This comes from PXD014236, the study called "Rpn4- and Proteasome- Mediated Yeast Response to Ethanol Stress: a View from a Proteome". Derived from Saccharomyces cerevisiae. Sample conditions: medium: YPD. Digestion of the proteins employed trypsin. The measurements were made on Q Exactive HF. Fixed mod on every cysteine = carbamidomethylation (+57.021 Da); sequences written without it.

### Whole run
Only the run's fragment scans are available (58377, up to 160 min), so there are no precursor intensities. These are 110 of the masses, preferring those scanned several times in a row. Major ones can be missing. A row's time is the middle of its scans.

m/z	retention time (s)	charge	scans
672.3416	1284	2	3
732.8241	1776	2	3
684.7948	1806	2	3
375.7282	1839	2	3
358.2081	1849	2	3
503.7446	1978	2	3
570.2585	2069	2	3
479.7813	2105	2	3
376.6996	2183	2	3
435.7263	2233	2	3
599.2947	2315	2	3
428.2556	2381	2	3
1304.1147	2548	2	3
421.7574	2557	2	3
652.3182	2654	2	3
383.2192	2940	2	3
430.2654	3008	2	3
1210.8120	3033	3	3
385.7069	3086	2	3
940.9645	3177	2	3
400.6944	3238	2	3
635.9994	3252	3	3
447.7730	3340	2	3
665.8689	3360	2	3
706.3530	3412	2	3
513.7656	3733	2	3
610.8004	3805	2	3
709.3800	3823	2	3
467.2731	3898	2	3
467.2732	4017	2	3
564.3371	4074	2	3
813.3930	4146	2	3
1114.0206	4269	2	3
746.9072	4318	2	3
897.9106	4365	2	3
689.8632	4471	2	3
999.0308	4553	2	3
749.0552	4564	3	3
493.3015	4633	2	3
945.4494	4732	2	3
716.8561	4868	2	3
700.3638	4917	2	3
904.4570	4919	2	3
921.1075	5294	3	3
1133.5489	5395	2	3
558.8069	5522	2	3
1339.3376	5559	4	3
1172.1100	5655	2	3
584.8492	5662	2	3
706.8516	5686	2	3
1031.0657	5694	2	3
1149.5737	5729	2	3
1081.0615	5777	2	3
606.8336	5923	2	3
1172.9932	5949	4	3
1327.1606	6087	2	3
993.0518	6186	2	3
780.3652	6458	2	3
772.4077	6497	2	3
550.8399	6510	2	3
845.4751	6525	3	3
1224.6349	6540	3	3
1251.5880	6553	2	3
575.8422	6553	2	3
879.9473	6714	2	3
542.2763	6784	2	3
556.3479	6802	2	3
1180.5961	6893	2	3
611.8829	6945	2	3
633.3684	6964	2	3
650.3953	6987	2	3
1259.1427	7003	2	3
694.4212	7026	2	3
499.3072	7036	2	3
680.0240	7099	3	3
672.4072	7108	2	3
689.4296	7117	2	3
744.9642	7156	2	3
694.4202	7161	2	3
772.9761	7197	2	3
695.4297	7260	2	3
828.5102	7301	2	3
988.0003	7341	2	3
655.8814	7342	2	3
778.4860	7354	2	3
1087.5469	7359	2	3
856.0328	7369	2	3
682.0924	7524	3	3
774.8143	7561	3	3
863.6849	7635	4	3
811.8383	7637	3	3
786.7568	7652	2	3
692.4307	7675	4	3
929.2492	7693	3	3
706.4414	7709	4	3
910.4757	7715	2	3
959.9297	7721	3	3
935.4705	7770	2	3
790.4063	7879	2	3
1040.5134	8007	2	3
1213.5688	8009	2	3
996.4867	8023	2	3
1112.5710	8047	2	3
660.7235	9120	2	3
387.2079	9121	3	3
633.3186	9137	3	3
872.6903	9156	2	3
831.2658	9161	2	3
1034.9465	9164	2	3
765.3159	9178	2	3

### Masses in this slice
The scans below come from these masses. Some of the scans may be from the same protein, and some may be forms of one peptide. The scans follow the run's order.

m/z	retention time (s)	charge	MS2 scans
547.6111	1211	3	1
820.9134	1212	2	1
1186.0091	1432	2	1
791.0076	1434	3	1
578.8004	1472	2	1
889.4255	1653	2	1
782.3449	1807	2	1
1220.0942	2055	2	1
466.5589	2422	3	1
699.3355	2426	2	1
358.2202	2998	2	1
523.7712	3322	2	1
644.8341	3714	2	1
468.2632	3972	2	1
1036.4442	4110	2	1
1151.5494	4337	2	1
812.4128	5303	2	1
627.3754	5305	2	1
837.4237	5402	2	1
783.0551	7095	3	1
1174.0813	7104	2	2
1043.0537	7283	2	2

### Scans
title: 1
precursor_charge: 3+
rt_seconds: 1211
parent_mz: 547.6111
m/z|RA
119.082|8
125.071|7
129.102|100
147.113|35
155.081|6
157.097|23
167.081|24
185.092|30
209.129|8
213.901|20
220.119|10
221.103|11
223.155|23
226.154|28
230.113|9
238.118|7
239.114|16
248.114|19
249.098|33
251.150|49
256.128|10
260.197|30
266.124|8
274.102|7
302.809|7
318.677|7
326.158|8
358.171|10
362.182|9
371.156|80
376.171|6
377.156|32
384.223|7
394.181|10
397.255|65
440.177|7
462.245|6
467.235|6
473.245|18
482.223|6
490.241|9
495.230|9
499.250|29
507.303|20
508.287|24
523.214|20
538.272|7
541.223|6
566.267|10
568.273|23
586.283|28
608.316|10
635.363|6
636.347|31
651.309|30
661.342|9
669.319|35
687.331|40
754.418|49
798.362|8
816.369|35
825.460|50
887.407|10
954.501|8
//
Annotated peaks: 147.113 is y1 +K; 260.197 is y2 +L; 397.255 is y3 +H; 754.418 is y6 +TQQ; 825.460 is y7 +A; 954.501 is y8 +E; 226.154 is b2 +KP; 157.097 is b3^2 +S; 384.223 is b4 +A; 499.250 is b5 +D; 586.283 is b6 +S; 687.331 is b7 +T; 816.369 is b8 +E; 887.407 is b9 +A; 129.102 is y1-H2O; 507.303 is y4-H2O; 508.287 is y4-NH3; 636.347 is y5-NH3; 318.677 is y5-NH3^2; 209.129 is b2-NH3; 482.223 is b5-NH3; 568.273 is b6-H2O; 669.319 is b7-H2O; 798.362 is b8-H2O; 167.081 is internal PS-H2O; 185.092 is internal PS; 223.155 is internal HL-CO; 230.113 is internal TQ; 238.118 is internal PSA-H2O; 251.150 is internal HL; 256.128 is internal PSA; 266.124 is internal QH; 274.102 is internal SAD; 358.171 is internal TQQ; 371.156 is internal PSAD; 394.181 is internal QQH; 495.230 is internal TQQH
Top hit: KPSADSTEATQQHLK
Match confidence: high
Could also be: none close
Source protein: Pyruvate dehydrogenase complex protein X component, mitochondrial (PDX1, P16451)

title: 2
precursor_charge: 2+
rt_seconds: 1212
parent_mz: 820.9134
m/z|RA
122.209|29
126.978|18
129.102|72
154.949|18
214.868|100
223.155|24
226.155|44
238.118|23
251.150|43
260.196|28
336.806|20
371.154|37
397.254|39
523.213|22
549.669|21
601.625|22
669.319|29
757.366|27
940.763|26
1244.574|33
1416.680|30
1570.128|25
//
The same neutral mass as scan 1, at another charge and at about the same time. The peaks in common include scan 1's b2, y2 and y3.
Annotated peaks: 260.196 is y2 +LK; 397.254 is y3 +H; 226.155 is b2 +KP; 1244.574 is b12; 129.102 is y1-H2O; 669.319 is b7-H2O; 371.154 is internal PSAD
Top hit: KPSADSTEATQQHLK
Match confidence: low
Could also be: none close
Source protein: Pyruvate dehydrogenase complex protein X component, mitochondrial (PDX1, P16451), if the peptide is right

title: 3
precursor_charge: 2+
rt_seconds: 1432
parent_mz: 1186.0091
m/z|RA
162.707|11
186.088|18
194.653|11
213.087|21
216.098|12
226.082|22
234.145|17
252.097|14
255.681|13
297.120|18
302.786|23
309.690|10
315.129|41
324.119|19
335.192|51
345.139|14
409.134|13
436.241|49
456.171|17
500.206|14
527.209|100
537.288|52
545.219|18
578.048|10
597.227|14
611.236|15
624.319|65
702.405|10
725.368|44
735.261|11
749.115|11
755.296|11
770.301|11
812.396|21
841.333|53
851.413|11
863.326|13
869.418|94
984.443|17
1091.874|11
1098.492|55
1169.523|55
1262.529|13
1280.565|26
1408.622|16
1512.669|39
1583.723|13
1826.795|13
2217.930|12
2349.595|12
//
Annotated peaks: 234.145 is y2 +SK; 335.192 is y3 +T; 436.241 is y4 +T; 537.288 is y5 +T; 624.319 is y6 +S; 725.368 is y7 +T; 812.396 is y8 +S; 869.418 is y9 +G; 984.443 is y10 +D; 1098.492 is y11 +N; 1169.523 is y12 +A; 1512.669 is y15 +SQQ; 1583.723 is y16 +A; 1826.795 is y18 +EN; 545.219 is b5; 851.413 is y9-H2O; 1280.565 is y13-NH3; 1408.622 is y14-NH3; 213.087 is b2-H2O; 456.171 is b4-H2O; 527.209 is b5-H2O; 770.301 is b7-H2O; 841.333 is b8-H2O; 186.088 is internal NA; 216.098 is internal SQ; 297.120 is internal ENA-H2O; 315.129 is internal ENA; 345.139 is internal TEN
Top hit: ETENAENASQQANDGSTSTTTSK
Match confidence: high
Could also be: none close
Source protein: tRNA(Thr) (cytosine(32)-N(3))-methyltransferase (ABP140, Q08641)

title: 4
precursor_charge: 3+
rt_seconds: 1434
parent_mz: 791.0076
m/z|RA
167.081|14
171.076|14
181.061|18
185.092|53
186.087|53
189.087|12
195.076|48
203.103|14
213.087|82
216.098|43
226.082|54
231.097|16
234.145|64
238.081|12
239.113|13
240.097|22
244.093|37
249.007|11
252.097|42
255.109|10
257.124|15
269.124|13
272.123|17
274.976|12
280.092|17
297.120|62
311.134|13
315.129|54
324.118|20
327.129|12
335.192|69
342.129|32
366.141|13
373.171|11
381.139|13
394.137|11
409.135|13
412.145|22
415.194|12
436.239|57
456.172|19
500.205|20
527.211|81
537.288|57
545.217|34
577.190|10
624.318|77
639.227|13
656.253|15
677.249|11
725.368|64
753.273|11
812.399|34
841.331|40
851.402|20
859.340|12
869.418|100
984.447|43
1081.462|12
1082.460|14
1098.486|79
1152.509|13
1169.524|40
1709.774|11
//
Same neutral mass as scan 3, at another charge and at about the same time. Recurring here: scan 3's y5, y6, y7, y8, y9, y10, y11 and y12.
Annotated peaks: 234.145 is y2 +SK; 335.192 is y3 +T; 436.239 is y4 +T; 537.288 is y5 +T; 624.318 is y6 +S; 725.368 is y7 +T; 812.399 is y8 +S; 869.418 is y9 +G; 984.447 is y10 +D; 1098.486 is y11 +N; 1169.524 is y12 +A; 231.097 is b2 +ET; 545.217 is b5 +ENA; 859.340 is b8 +ENA; 851.402 is y9-H2O; 1081.462 is y11-NH3; 1152.509 is y12-NH3; 213.087 is b2-H2O; 342.129 is b3-H2O; 456.172 is b4-H2O; 527.211 is b5-H2O; 656.253 is b6-H2O; 841.331 is b8-H2O; 203.103 is a2; 171.076 is internal ST-H2O; 186.087 is internal NA; 189.087 is internal ST; 216.098 is internal SQ; 226.082 is internal EN-H2O; 244.093 is internal EN; 257.124 is internal QQ; 297.120 is internal ENA-H2O; 315.129 is internal ENA; 415.194 is internal ASQQ; 1082.460 is y11-NH3 isotope
Top hit: ETENAENASQQANDGSTSTTTSK
Match confidence: high
Could also be: none close
Source protein: tRNA(Thr) (cytosine(32)-N(3))-methyltransferase (ABP140, Q08641)

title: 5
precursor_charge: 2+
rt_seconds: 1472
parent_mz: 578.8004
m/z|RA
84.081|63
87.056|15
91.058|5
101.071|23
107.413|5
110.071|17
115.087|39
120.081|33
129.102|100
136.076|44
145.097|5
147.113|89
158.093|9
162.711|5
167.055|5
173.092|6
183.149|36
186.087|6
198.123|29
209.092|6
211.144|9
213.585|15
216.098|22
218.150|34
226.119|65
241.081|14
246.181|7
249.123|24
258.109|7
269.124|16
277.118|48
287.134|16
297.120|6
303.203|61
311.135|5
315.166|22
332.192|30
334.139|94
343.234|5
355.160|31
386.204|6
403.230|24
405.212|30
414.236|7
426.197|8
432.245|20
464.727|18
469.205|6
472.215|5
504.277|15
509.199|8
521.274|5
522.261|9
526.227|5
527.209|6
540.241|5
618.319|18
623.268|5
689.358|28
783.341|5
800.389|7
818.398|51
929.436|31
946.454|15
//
Annotated peaks: 147.113 is y1 +K; 218.150 is y2 +A; 332.192 is y3 +N; 403.230 is y4 +A; 504.277 is y5 +T; 618.319 is y6 +N; 689.358 is y7 +A; 818.398 is y8 +E; 946.454 is y9 +Q; 522.261 is y10^2 +P; 211.144 is b2 +LP; 129.102 is y1-H2O; 315.166 is y3-NH3; 386.204 is y4-NH3; 800.389 is y8-H2O; 929.436 is y9-NH3; 464.727 is y9-H2O^2; 521.274 is b5-H2O; 183.149 is a2; 269.124 is internal ANT-H2O; 287.134 is internal ANT; 355.160 is internal PQE; 426.197 is internal PQEA; 540.241 is internal PQEAN; 84.081 is imm K-NH3; 87.056 is imm N; 101.071 is imm Q
Top hit: LPQEANTANAK
Match confidence: high
Could also be: none close
Source protein: Pyruvate dehydrogenase complex protein X component, mitochondrial (PDX1, P16451)

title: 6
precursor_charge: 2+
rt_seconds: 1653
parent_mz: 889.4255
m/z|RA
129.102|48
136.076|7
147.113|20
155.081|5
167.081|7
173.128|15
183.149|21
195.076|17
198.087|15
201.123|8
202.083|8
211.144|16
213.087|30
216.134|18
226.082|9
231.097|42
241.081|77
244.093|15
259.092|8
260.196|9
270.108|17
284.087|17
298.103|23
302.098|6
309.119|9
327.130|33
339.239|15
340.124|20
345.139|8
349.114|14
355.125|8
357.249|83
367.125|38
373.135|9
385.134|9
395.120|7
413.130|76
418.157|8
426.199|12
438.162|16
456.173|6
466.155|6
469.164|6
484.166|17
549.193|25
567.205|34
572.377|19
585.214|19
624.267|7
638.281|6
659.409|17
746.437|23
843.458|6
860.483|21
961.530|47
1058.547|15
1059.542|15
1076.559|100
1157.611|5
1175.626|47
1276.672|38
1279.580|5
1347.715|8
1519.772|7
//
Annotated peaks: 147.113 is y1 +K; 260.196 is y2 +L; 357.249 is y3 +P; 572.377 is y5 +SK; 659.409 is y6 +S; 746.437 is y7 +S; 860.483 is y8 +N; 961.530 is y9 +T; 1076.559 is y10 +D; 1175.626 is y11 +V; 1276.672 is y12 +T; 1347.715 is y13 +A; 1519.772 is y15 +GD; 259.092 is b2 +EE; 129.102 is y1-H2O; 339.239 is y3-H2O; 843.458 is y8-NH3; 1058.547 is y10-H2O; 1157.611 is y11-H2O; 241.081 is b2-H2O; 298.103 is b3-H2O; 413.130 is b4-H2O; 484.166 is b5-H2O; 585.214 is b6-H2O; 231.097 is a2; 173.128 is internal TV-CO; 183.149 is internal PL-CO; 201.123 is internal TV; 202.083 is internal NS; 211.144 is internal PL; 216.134 is internal SK; 244.093 is internal GDA; 284.087 is internal EGD-H2O; 302.098 is internal EGD; 345.139 is internal GDAT; 373.135 is internal EGDA; 418.157 is internal DTNS; 1059.542 is y10-H2O isotope
Top hit: EEGDATVDTNSSSKPLK
Match confidence: high
Could also be: none close
Source protein: tRNA(Thr) (cytosine(32)-N(3))-methyltransferase (ABP140, Q08641)

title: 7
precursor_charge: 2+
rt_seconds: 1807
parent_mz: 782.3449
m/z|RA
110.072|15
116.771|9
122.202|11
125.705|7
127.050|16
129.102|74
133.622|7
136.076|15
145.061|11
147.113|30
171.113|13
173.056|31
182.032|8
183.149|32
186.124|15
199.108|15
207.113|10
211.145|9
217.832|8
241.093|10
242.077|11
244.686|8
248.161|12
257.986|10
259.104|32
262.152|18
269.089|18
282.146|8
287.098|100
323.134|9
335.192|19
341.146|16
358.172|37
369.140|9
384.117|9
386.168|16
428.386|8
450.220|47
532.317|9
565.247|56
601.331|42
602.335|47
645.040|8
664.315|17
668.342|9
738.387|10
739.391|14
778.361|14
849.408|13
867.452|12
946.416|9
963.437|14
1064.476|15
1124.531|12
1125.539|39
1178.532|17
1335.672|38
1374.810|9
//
Annotated peaks: 147.113 is y1 +K; 248.161 is y2 +T; 335.192 is y3 +S; 450.220 is y4 +D; 565.247 is y5 +D; 664.315 is y6 +V; 778.361 is y7 +N; 963.437 is y9 +NA; 1064.476 is y10 +T; 1178.532 is y11 +N; 173.056 is b2 +N(deam)G; 287.098 is b3 +N; 386.168 is b4 +V; 129.102 is y1-H2O; 946.416 is y9-NH3; 269.089 is b3-H2O; 369.140 is b4-NH3; 145.061 is a2; 259.104 is a3; 358.172 is a4
Top hit: N(deam)GNVNTNANVDDSTK
Match confidence: fairly high
Could also be: none close
Source protein: tRNA(Thr) (cytosine(32)-N(3))-methyltransferase (ABP140, Q08641)

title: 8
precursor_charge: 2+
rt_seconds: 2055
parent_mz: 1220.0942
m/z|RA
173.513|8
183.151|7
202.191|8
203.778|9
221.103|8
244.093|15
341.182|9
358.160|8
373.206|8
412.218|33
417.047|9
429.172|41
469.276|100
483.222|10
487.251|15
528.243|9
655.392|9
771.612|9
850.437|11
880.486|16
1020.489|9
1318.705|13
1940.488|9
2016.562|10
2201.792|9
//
Annotated peaks: 469.276 is y4; 880.486 is y8; 1318.705 is y14; 244.093 is b2 +NE; 429.172 is b4 +NA; 528.243 is b5 +V; 341.182 is internal TPAA; 412.218 is internal PEGK
Top hit: NENAVSTDTSTPAAAGAPEGKPPQK picked at isotope +1
Match confidence: fairly high
Could also be: none close
Source protein: PAB1-binding protein 1 (PBP1, P53297)

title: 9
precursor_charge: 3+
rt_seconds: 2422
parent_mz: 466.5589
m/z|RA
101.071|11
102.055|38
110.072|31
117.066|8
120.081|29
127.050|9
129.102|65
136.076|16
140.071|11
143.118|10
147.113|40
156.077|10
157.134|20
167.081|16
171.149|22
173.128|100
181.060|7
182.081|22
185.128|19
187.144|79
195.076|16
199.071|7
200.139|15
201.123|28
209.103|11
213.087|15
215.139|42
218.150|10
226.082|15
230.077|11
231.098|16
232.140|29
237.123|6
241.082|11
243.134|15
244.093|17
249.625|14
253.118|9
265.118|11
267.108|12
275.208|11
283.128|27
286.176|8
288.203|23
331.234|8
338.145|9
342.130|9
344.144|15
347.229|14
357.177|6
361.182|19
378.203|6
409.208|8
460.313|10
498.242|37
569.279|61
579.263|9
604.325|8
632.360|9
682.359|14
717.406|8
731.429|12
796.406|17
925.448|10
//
Annotated peaks: 232.140 is y2 +GR; 361.182 is y3 +E; 498.242 is y4 +H; 249.625 is y4^2; 569.279 is y5 +A; 682.359 is y6 +I; 796.406 is y7 +N; 925.448 is y8 +E; 241.082 is b2-H2O; 342.130 is b3-H2O; 102.055 is a1; 231.098 is a2; 338.145 is internal AHE; 357.177 is internal LEN; 110.072 is imm H
Top hit: EETLENIAHEGR
Match confidence: high
Could also be: none close
Source protein: tRNA(Thr) (cytosine(32)-N(3))-methyltransferase (ABP140, Q08641)

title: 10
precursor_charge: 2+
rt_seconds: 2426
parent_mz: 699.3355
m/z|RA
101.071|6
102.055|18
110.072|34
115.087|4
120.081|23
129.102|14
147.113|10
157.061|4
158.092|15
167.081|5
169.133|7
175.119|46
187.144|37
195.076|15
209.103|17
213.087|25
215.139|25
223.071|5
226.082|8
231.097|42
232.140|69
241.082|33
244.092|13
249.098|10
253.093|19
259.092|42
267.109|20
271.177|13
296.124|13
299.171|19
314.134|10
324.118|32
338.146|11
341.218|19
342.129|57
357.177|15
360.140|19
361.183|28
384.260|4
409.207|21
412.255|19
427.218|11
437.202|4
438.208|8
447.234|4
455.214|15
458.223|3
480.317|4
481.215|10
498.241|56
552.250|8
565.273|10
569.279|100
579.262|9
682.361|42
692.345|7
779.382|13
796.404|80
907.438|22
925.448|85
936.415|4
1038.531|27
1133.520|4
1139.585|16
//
Same neutral mass as scan 9, in a different charge state and at about the same time. Recurring here: that scan's y2, y3, y4, y5, y6, y7 and y8.
Annotated peaks: 175.119 is y1 +R; 232.140 is y2 +G; 361.183 is y3 +E; 498.241 is y4 +H; 569.279 is y5 +A; 682.361 is y6 +I; 796.404 is y7 +N; 925.448 is y8 +E; 1038.531 is y9 +L; 1139.585 is y10 +T; 259.092 is b2 +EE; 360.140 is b3 +T; 158.092 is y1-NH3; 481.215 is y4-NH3; 552.250 is y5-NH3; 779.382 is y7-NH3; 907.438 is y8-H2O; 241.082 is b2-H2O; 342.129 is b3-H2O; 455.214 is b4-H2O; 102.055 is a1; 231.097 is a2; 187.144 is internal TL-CO; 209.103 is internal AH; 215.139 is internal TL; 226.082 is internal EN-H2O; 244.092 is internal EN; 249.098 is internal HE-H2O; 267.109 is internal HE; 299.171 is internal NIA; 338.146 is internal AHE; 357.177 is internal LEN; 458.223 is internal TLEN; 110.072 is imm H
Top hit: EETLENIAHEGR
Match confidence: high
Could also be: none close
Source protein: tRNA(Thr) (cytosine(32)-N(3))-methyltransferase (ABP140, Q08641)

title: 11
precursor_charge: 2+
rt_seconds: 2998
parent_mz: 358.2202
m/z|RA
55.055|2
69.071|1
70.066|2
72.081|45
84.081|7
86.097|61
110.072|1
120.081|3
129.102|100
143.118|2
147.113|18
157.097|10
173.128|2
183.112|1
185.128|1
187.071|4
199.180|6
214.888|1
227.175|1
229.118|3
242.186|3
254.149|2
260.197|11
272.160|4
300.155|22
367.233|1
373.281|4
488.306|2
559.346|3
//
Annotated peaks: 147.113 is y1 +K; 260.197 is y2 +I; 373.281 is y3 +L; 488.306 is y4 +D; 559.346 is y5 +A; 157.097 is b2 +GV; 242.186 is y2-H2O; 129.102 is a2; 187.071 is internal AD; 199.180 is internal LI-CO; 227.175 is internal LI; 229.118 is internal DL; 300.155 is internal ADL; 72.081 is imm V; 84.081 is imm K-NH3; 86.097 is imm L/I
Top hit: GVADLIK
Match confidence: high
Could also be: none close
Source protein: tRNA(Thr) (cytosine(32)-N(3))-methyltransferase (ABP140, Q08641)

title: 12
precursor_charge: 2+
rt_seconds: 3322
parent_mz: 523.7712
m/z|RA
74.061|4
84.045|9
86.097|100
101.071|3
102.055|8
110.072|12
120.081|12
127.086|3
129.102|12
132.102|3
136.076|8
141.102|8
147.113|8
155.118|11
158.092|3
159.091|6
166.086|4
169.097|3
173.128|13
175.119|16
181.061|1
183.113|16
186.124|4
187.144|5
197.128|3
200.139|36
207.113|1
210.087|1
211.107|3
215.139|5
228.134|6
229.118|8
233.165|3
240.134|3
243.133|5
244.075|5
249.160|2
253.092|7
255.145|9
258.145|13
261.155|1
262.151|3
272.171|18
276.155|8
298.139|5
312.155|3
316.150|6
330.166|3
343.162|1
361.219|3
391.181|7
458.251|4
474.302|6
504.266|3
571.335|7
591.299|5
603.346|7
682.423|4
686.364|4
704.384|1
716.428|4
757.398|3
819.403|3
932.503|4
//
Annotated peaks: 147.113 is y1 +K; 276.155 is y2 +E; 391.181 is y3 +D; 504.266 is y4 +L; 591.299 is y5 +S; 704.384 is y6 +L; 819.403 is y7 +D; 932.503 is y8 +I; 228.134 is b2 +NI; 343.162 is b3 +D; 129.102 is y1-H2O; 258.145 is y2-H2O; 211.107 is b2-NH3; 200.139 is a2; 229.118 is internal ID; 298.139 is internal DLS-H2O; 316.150 is internal DLS; 84.045 is imm E-H2O; 86.097 is imm L/I; 102.055 is imm E
Top hit: NIDLSLDEK
Match confidence: high
Could also be: none close
Source protein: PAB1-binding protein 1 (PBP1, P53297)

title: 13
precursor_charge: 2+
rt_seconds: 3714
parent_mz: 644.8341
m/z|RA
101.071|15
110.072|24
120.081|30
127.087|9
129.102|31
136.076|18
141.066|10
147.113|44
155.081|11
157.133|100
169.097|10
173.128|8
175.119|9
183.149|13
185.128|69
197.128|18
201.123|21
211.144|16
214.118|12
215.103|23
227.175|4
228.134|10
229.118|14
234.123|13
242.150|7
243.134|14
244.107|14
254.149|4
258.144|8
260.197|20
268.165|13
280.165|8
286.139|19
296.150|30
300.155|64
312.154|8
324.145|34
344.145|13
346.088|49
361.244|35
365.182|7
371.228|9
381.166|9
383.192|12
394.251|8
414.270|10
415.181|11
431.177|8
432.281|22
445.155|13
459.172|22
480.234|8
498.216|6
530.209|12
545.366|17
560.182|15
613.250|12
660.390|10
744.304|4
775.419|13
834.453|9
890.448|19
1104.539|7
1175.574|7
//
Annotated peaks: 147.113 is y1 +K; 260.197 is y2 +I; 361.244 is y3 +T; 432.281 is y4 +A; 545.366 is y5 +L; 660.390 is y6 +D; 775.419 is y7 +D; 890.448 is y8 +D; 1104.539 is y10 +DV; 1175.574 is y11 +A; 185.128 is b2 +IA; 300.155 is b3 +D; 744.304 is b7; 129.102 is y1-H2O; 414.270 is y4-H2O; 157.133 is a2; 286.139 is internal ADV; 344.145 is internal DDL; 346.088 is internal DDD; 415.181 is internal DDLA; 445.155 is internal DVDD; 459.172 is internal DDDL
Top hit: IADVDDDLATIK
Match confidence: high
Could also be: none close
Source protein: Pyruvate dehydrogenase complex protein X component, mitochondrial (PDX1, P16451)

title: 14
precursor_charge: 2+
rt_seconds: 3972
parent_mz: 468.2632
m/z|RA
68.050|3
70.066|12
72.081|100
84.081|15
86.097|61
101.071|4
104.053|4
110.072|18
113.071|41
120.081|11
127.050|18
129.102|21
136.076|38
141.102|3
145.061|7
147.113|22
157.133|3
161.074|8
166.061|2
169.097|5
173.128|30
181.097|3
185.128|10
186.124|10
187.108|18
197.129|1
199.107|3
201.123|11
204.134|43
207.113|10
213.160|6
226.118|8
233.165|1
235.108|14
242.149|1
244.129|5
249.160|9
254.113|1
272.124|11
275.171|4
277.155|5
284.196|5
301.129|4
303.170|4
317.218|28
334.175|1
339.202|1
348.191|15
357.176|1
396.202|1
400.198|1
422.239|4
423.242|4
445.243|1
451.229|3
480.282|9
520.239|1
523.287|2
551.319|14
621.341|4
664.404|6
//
Annotated peaks: 147.113 is y1 +K; 204.134 is y2 +G; 317.218 is y3 +L; 480.282 is y4 +Y; 551.319 is y5 +A; 664.404 is y6 +L; 272.124 is b3 +GDV; 129.102 is y1-H2O; 186.124 is y2-H2O; 187.108 is y2-NH3; 254.113 is b3-H2O; 145.061 is a2; 244.129 is a3; 157.133 is internal LA-CO; 185.128 is internal LA; 207.113 is internal AY-CO; 213.160 is internal VL; 235.108 is internal AY; 249.160 is internal YL-CO; 277.155 is internal YL; 284.196 is internal VLA; 334.175 is internal YLG; 348.191 is internal LAY; 72.081 is imm V; 84.081 is imm K-NH3; 86.097 is imm L/I; 136.076 is imm Y
Top hit: GDVLAYLGK
Match confidence: high
Could also be: none close
Source protein: Pyruvate dehydrogenase complex protein X component, mitochondrial (PDX1, P16451)

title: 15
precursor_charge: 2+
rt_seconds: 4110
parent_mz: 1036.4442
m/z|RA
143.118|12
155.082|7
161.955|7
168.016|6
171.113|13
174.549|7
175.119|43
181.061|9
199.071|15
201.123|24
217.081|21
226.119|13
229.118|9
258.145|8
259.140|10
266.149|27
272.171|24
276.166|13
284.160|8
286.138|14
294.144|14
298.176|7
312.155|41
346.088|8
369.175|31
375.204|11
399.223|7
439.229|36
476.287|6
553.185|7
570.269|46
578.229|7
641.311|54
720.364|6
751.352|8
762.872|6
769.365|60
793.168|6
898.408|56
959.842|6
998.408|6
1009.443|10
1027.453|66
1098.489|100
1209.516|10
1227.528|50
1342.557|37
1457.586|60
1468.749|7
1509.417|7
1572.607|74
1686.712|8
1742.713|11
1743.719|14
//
Annotated peaks: 175.119 is y1 +R; 276.166 is y2 +T; 439.229 is y3 +Y; 570.269 is y4 +M; 641.311 is y5 +A; 769.365 is y6 +Q; 898.408 is y7 +E; 1027.453 is y8 +E; 1098.489 is y9 +A; 1227.528 is y10 +E; 1342.557 is y11 +D; 1457.586 is y12 +D; 1572.607 is y13 +D; 1742.713 is y15 +GL; 217.081 is b2 +ES; 259.140 is y2-NH3; 751.352 is y6-H2O; 1009.443 is y8-H2O; 1209.516 is y10-H2O; 199.071 is b2-H2O; 312.155 is b3-H2O; 369.175 is b4-H2O; 143.118 is internal LG-CO; 171.113 is internal LG; 201.123 is internal SL; 229.118 is internal LD; 258.145 is internal SLG; 286.138 is internal GLD; 346.088 is internal DDD; 399.223 is internal LGLD; 1743.719 is y15 isotope
Top hit: ESLGLDDDEAEEQAMYTR
Match confidence: high
Could also be: none close
Source protein: RNA polymerase-associated protein LEO1 (LEO1, P38439)

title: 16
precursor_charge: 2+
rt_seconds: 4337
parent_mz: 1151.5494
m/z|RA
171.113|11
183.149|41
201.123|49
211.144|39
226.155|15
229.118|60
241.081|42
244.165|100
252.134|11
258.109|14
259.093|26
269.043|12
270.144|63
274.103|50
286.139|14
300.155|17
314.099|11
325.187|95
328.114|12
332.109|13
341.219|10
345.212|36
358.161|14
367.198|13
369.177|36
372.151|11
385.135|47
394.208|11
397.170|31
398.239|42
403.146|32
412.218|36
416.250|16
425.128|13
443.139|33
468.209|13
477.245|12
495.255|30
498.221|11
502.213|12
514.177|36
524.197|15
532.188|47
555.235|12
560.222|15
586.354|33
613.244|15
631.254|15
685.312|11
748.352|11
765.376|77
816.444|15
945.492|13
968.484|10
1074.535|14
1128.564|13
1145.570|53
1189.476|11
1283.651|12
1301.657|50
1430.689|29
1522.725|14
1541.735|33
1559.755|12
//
Annotated peaks: 244.165 is y2 +PK; 345.212 is y3 +T; 416.250 is y4 +A; 586.354 is y6 +GI; 816.444 is y8 +TE; 945.492 is y9 +E; 1074.535 is y10 +E; 1145.570 is y11 +A; 1301.657 is y13 +GV; 1430.689 is y14 +E; 229.118 is b2 +VE; 358.161 is b3 +E; 560.222 is b5 +SD; 631.254 is b6 +A; 226.155 is y2-H2O; 398.239 is y4-H2O; 1283.651 is y13-H2O; 1541.735 is y15-NH3; 613.244 is b6-H2O; 201.123 is a2; 252.134 is internal ATP-H2O; 270.144 is internal ATP; 274.103 is internal SDA; 286.139 is internal EGV; 300.155 is internal DAI; 314.099 is internal ESD-H2O; 332.109 is internal ESD; 403.146 is internal ESDA
Top hit: VEESDAIQEGVAEETEGIATPK
Match confidence: high
Could also be: none close
Source protein: tRNA(Thr) (cytosine(32)-N(3))-methyltransferase (ABP140, Q08641)

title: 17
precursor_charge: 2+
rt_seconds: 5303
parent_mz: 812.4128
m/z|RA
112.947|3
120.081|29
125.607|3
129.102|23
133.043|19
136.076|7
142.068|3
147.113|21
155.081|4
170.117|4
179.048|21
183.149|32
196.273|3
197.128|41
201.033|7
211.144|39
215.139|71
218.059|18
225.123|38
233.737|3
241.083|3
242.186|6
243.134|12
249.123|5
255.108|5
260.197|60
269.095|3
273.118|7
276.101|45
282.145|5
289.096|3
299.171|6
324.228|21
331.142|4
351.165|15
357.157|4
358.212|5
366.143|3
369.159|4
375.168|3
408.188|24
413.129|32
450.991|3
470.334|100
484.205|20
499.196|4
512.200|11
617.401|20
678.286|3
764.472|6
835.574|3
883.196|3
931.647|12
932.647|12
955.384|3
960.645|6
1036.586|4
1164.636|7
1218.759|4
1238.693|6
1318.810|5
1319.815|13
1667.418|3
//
Annotated peaks: 147.113 is y1 +K; 260.197 is y2 +L; 470.334 is y4 +PI; 617.401 is y5 +F; 764.472 is y6 +F; 1036.586 is y9 +GNT; 1164.636 is y11 +GA; 243.134 is b2 +EI; 129.102 is y1-H2O; 242.186 is y2-H2O; 225.123 is b2-H2O; 282.145 is b3-H2O; 499.196 is b5-H2O; 215.139 is a2; 183.149 is internal PI-CO; 211.144 is internal PI; 218.059 is internal GC; 249.123 is internal TF; 255.108 is internal GNT-H2O; 273.118 is internal GNT; 289.096 is internal CGA; 324.228 is internal PIL; 331.142 is internal IGC; 358.212 is internal FPI; 120.081 is imm F; 133.043 is imm C(cam)
Top hit: EIGCGAGNTFFPILK
Match confidence: high
Could also be: none close
Source protein: tRNA(Thr) (cytosine(32)-N(3))-methyltransferase (ABP140, Q08641)

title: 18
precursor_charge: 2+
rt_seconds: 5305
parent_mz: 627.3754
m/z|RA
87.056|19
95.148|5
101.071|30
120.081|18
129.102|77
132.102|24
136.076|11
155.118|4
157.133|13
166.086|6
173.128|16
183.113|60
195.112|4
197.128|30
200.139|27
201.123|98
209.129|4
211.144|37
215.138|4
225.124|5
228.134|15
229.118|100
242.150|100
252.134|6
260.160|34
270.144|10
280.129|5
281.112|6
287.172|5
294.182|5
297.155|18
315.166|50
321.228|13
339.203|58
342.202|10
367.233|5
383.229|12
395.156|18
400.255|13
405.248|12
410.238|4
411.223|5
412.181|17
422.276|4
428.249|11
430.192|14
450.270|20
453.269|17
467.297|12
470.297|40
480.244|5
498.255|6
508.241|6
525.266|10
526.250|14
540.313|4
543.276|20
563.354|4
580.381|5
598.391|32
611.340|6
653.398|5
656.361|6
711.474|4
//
Annotated peaks: 132.102 is y1 +L; 260.160 is y2 +Q; 470.297 is y4 +PI; 598.391 is y5 +K; 711.474 is y6 +I; 229.118 is b2 +LD; 342.202 is b3 +L; 543.276 is b5 +SN; 656.361 is b6 +I; 242.150 is y2-H2O; 453.269 is y4-NH3; 411.223 is b4-H2O; 525.266 is b5-H2O; 526.250 is b5-NH3; 201.123 is a2; 297.155 is internal LSN-H2O; 315.166 is internal LSN; 339.203 is internal PIQ; 428.249 is internal LSNI; 430.192 is internal DLSN; 467.297 is internal KPIQ; 87.056 is imm N; 101.071 is imm Q
Top hit: LDLSNIKPIQL
Match confidence: high
Could also be: none close
Source protein: Pyruvate dehydrogenase complex protein X component, mitochondrial (PDX1, P16451)

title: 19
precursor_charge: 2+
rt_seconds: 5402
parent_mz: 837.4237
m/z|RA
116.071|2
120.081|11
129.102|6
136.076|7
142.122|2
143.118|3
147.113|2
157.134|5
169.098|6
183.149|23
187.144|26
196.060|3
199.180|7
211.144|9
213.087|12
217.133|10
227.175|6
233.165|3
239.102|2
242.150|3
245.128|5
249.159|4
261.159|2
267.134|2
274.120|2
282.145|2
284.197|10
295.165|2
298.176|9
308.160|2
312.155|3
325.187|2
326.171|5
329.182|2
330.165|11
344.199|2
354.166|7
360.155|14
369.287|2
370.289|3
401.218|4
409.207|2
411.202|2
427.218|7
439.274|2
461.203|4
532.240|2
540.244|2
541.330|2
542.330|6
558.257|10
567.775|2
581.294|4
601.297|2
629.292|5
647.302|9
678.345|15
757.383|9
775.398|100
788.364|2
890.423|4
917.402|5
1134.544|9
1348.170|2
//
Annotated peaks: 147.113 is y1 +K; 581.294 is y5; 678.345 is y6 +P; 775.398 is y7 +P; 890.423 is y8 +D; 1134.544 is y10 +PF; 567.775 is y10^2; 330.165 is b3 +TID; 427.218 is b4 +P; 129.102 is y1-H2O; 329.182 is y3-H2O; 757.383 is y7-H2O; 312.155 is b3-H2O; 409.207 is b4-H2O; 187.144 is a2; 183.149 is internal PI-CO; 211.144 is internal PI; 213.087 is internal DP; 217.133 is internal PF-CO; 245.128 is internal PF; 282.145 is internal PPS; 326.171 is internal IDP; 360.155 is internal PFD; 461.203 is internal PSFE; 532.240 is internal PSFEA; 558.257 is internal PPSFE; 629.292 is internal PPSFEA; 120.081 is imm F
Top hit: TIDPIPFDPPSFEAK
Match confidence: high
Could also be: none close
Source protein: RNA polymerase-associated protein LEO1 (LEO1, P38439)

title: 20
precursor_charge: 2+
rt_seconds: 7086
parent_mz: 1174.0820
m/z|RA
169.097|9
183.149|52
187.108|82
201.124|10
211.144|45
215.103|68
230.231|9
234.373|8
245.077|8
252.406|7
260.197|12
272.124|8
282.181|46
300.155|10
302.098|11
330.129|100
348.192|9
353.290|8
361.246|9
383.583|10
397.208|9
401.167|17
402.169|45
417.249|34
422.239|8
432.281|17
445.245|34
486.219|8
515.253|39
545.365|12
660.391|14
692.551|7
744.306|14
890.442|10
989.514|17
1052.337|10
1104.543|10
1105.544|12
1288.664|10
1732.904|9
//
Compared with scan 13, this peptide measures about 1058.50 Da heavier. The peaks in common include that scan's y2, y3, y4, y5, y6, y8 and y10.
Annotated peaks: 260.197 is y2 +IK; 361.246 is y3 +T; 432.281 is y4 +A; 545.365 is y5 +L; 660.391 is y6 +D; 890.442 is y8 +DD; 989.514 is y9 +V; 1104.543 is y10 +D; 1288.664 is y12 +IA; 1732.904 is y16; 215.103 is b2 +DV; 330.129 is b3 +D; 486.219 is b5 +VG; 187.108 is a2; 183.149 is internal PI-CO; 211.144 is internal PI; 272.124 is internal DVG; 282.181 is internal PIA; 300.155 is internal IAD; 348.192 is internal IAY; 397.208 is internal GEPI; 401.167 is internal DVGE; 445.245 is internal PIAY; 1105.544 is y10 isotope
Top hit: DVDVGEPIAYIADVDDDLATIK
Match confidence: high
Could also be: none close
Source protein: Pyruvate dehydrogenase complex protein X component, mitochondrial (PDX1, P16451)

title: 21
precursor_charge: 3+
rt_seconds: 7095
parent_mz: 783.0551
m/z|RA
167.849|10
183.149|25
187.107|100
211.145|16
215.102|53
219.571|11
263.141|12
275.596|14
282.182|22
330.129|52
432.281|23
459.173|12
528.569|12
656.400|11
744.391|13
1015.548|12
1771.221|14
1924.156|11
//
Same neutral mass as scan 20, at another charge and at about the same time. Shared peaks include that scan's b2, b3 and y4.
Annotated peaks: 432.281 is y4; 215.102 is b2 +DV; 330.129 is b3 +D; 187.107 is a2; 183.149 is internal PI-CO; 211.145 is internal PI; 282.182 is internal PIA; 459.173 is internal DDDL
Top hit: DVDVGEPIAYIADVDDDLATIK
Match confidence: low
Could also be: none close
Source protein: Pyruvate dehydrogenase complex protein X component, mitochondrial (PDX1, P16451), if the peptide is right

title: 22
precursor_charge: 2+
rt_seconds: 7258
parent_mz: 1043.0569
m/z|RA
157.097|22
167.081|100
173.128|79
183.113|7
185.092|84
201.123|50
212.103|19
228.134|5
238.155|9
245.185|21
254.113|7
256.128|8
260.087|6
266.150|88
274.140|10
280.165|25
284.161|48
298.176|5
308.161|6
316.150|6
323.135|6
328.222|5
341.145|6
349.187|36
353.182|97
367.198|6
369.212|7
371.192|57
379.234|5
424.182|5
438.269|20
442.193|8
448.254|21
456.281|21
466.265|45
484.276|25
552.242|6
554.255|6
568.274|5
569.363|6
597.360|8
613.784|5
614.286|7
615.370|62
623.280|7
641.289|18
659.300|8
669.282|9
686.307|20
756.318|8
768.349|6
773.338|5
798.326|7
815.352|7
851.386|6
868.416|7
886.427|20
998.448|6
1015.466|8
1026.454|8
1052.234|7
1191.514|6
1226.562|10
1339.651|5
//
Annotated peaks: 245.185 is y2 +LL; 615.370 is y6; 201.123 is b2 +TV; 316.150 is b3 +D; 659.300 is b7; 773.338 is b8 +N; 886.427 is b9 +L; 1015.466 is b10 +E; 597.360 is y6-H2O; 183.113 is b2-H2O; 442.193 is b5-H2O; 641.289 is b7-H2O; 756.318 is b8-NH3; 868.416 is b9-H2O; 998.448 is b10-NH3; 1226.562 is b12-H2O; 1339.651 is b13-H2O; 173.128 is a2; 256.128 is internal SVS-H2O; 260.087 is internal DGS; 266.150 is internal PSV-H2O; 274.140 is internal SVS; 280.165 is internal LPS-H2O; 284.161 is internal PSV; 298.176 is internal LPS; 328.222 is internal TLL; 353.182 is internal LEQ-H2O; 371.192 is internal LEQ; 456.281 is internal QTLL; 484.276 is internal PSVSL
Top hit: TVDGSQANLEQTLLPSVSLL
Match confidence: fairly high
Could also be: none close
Source protein: Pyruvate dehydrogenase complex protein X component, mitochondrial (PDX1, P16451)

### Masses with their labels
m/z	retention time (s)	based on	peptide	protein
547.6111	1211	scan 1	KPSADSTEATQQHLK	PDX1
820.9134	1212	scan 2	KPSADSTEATQQHLK (uncertain)	PDX1, if the peptide is right
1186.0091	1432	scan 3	ETENAENASQQANDGSTSTTTSK	ABP140
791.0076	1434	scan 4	ETENAENASQQANDGSTSTTTSK	ABP140
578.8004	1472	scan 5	LPQEANTANAK	PDX1
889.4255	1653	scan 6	EEGDATVDTNSSSKPLK	ABP140
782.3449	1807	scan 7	N(deam)GNVNTNANVDDSTK	ABP140
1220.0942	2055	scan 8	NENAVSTDTSTPAAAGAPEGKPPQK picked at isotope +1	PBP1
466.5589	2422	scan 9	EETLENIAHEGR	ABP140
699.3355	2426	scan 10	EETLENIAHEGR	ABP140
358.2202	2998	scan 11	GVADLIK	ABP140
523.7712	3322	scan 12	NIDLSLDEK	PBP1
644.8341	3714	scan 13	IADVDDDLATIK	PDX1
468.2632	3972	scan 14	GDVLAYLGK	PDX1
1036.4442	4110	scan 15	ESLGLDDDEAEEQAMYTR	LEO1
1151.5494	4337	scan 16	VEESDAIQEGVAEETEGIATPK	ABP140
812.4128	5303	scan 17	EIGCGAGNTFFPILK	ABP140
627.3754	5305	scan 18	LDLSNIKPIQL	PDX1
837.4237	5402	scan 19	TIDPIPFDPPSFEAK	LEO1
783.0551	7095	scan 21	DVDVGEPIAYIADVDDDLATIK (uncertain)	PDX1, if the peptide is right
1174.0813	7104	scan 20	DVDVGEPIAYIADVDDDLATIK	PDX1
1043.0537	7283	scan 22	TVDGSQANLEQTLLPSVSLL	PDX1

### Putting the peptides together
- Scans 1, 5, 13, 14, 18, 20 and 22: 7 peptides of Pyruvate dehydrogenase complex protein X component, mitochondrial (PDX1, P16451). These scans cover residues 97-129, 135-149, 158-177, 204-212 and 231-241 of its 410 residues. Scans 2 and 21 may belong here too.
- Scans 3, 4, 6, 7, 9, 10, 11, 16 and 17: 7 peptides of tRNA(Thr) (cytosine(32)-N(3))-methyltransferase (ABP140, Q08641). These scans cover residues 2-8, 16-32, 131-152, 193-215, 230-244, 297-308 and 439-453 of its 628 residues.
- Scans 8 and 12: 2 peptides of PAB1-binding protein 1 (PBP1, P53297). These scans cover residues 132-140 and 345-369 of its 722 residues.
- Scans 15 and 19: 2 peptides of RNA polymerase-associated protein LEO1 (LEO1, P38439). These scans cover residues 104-121 and 178-192 of its 464 residues.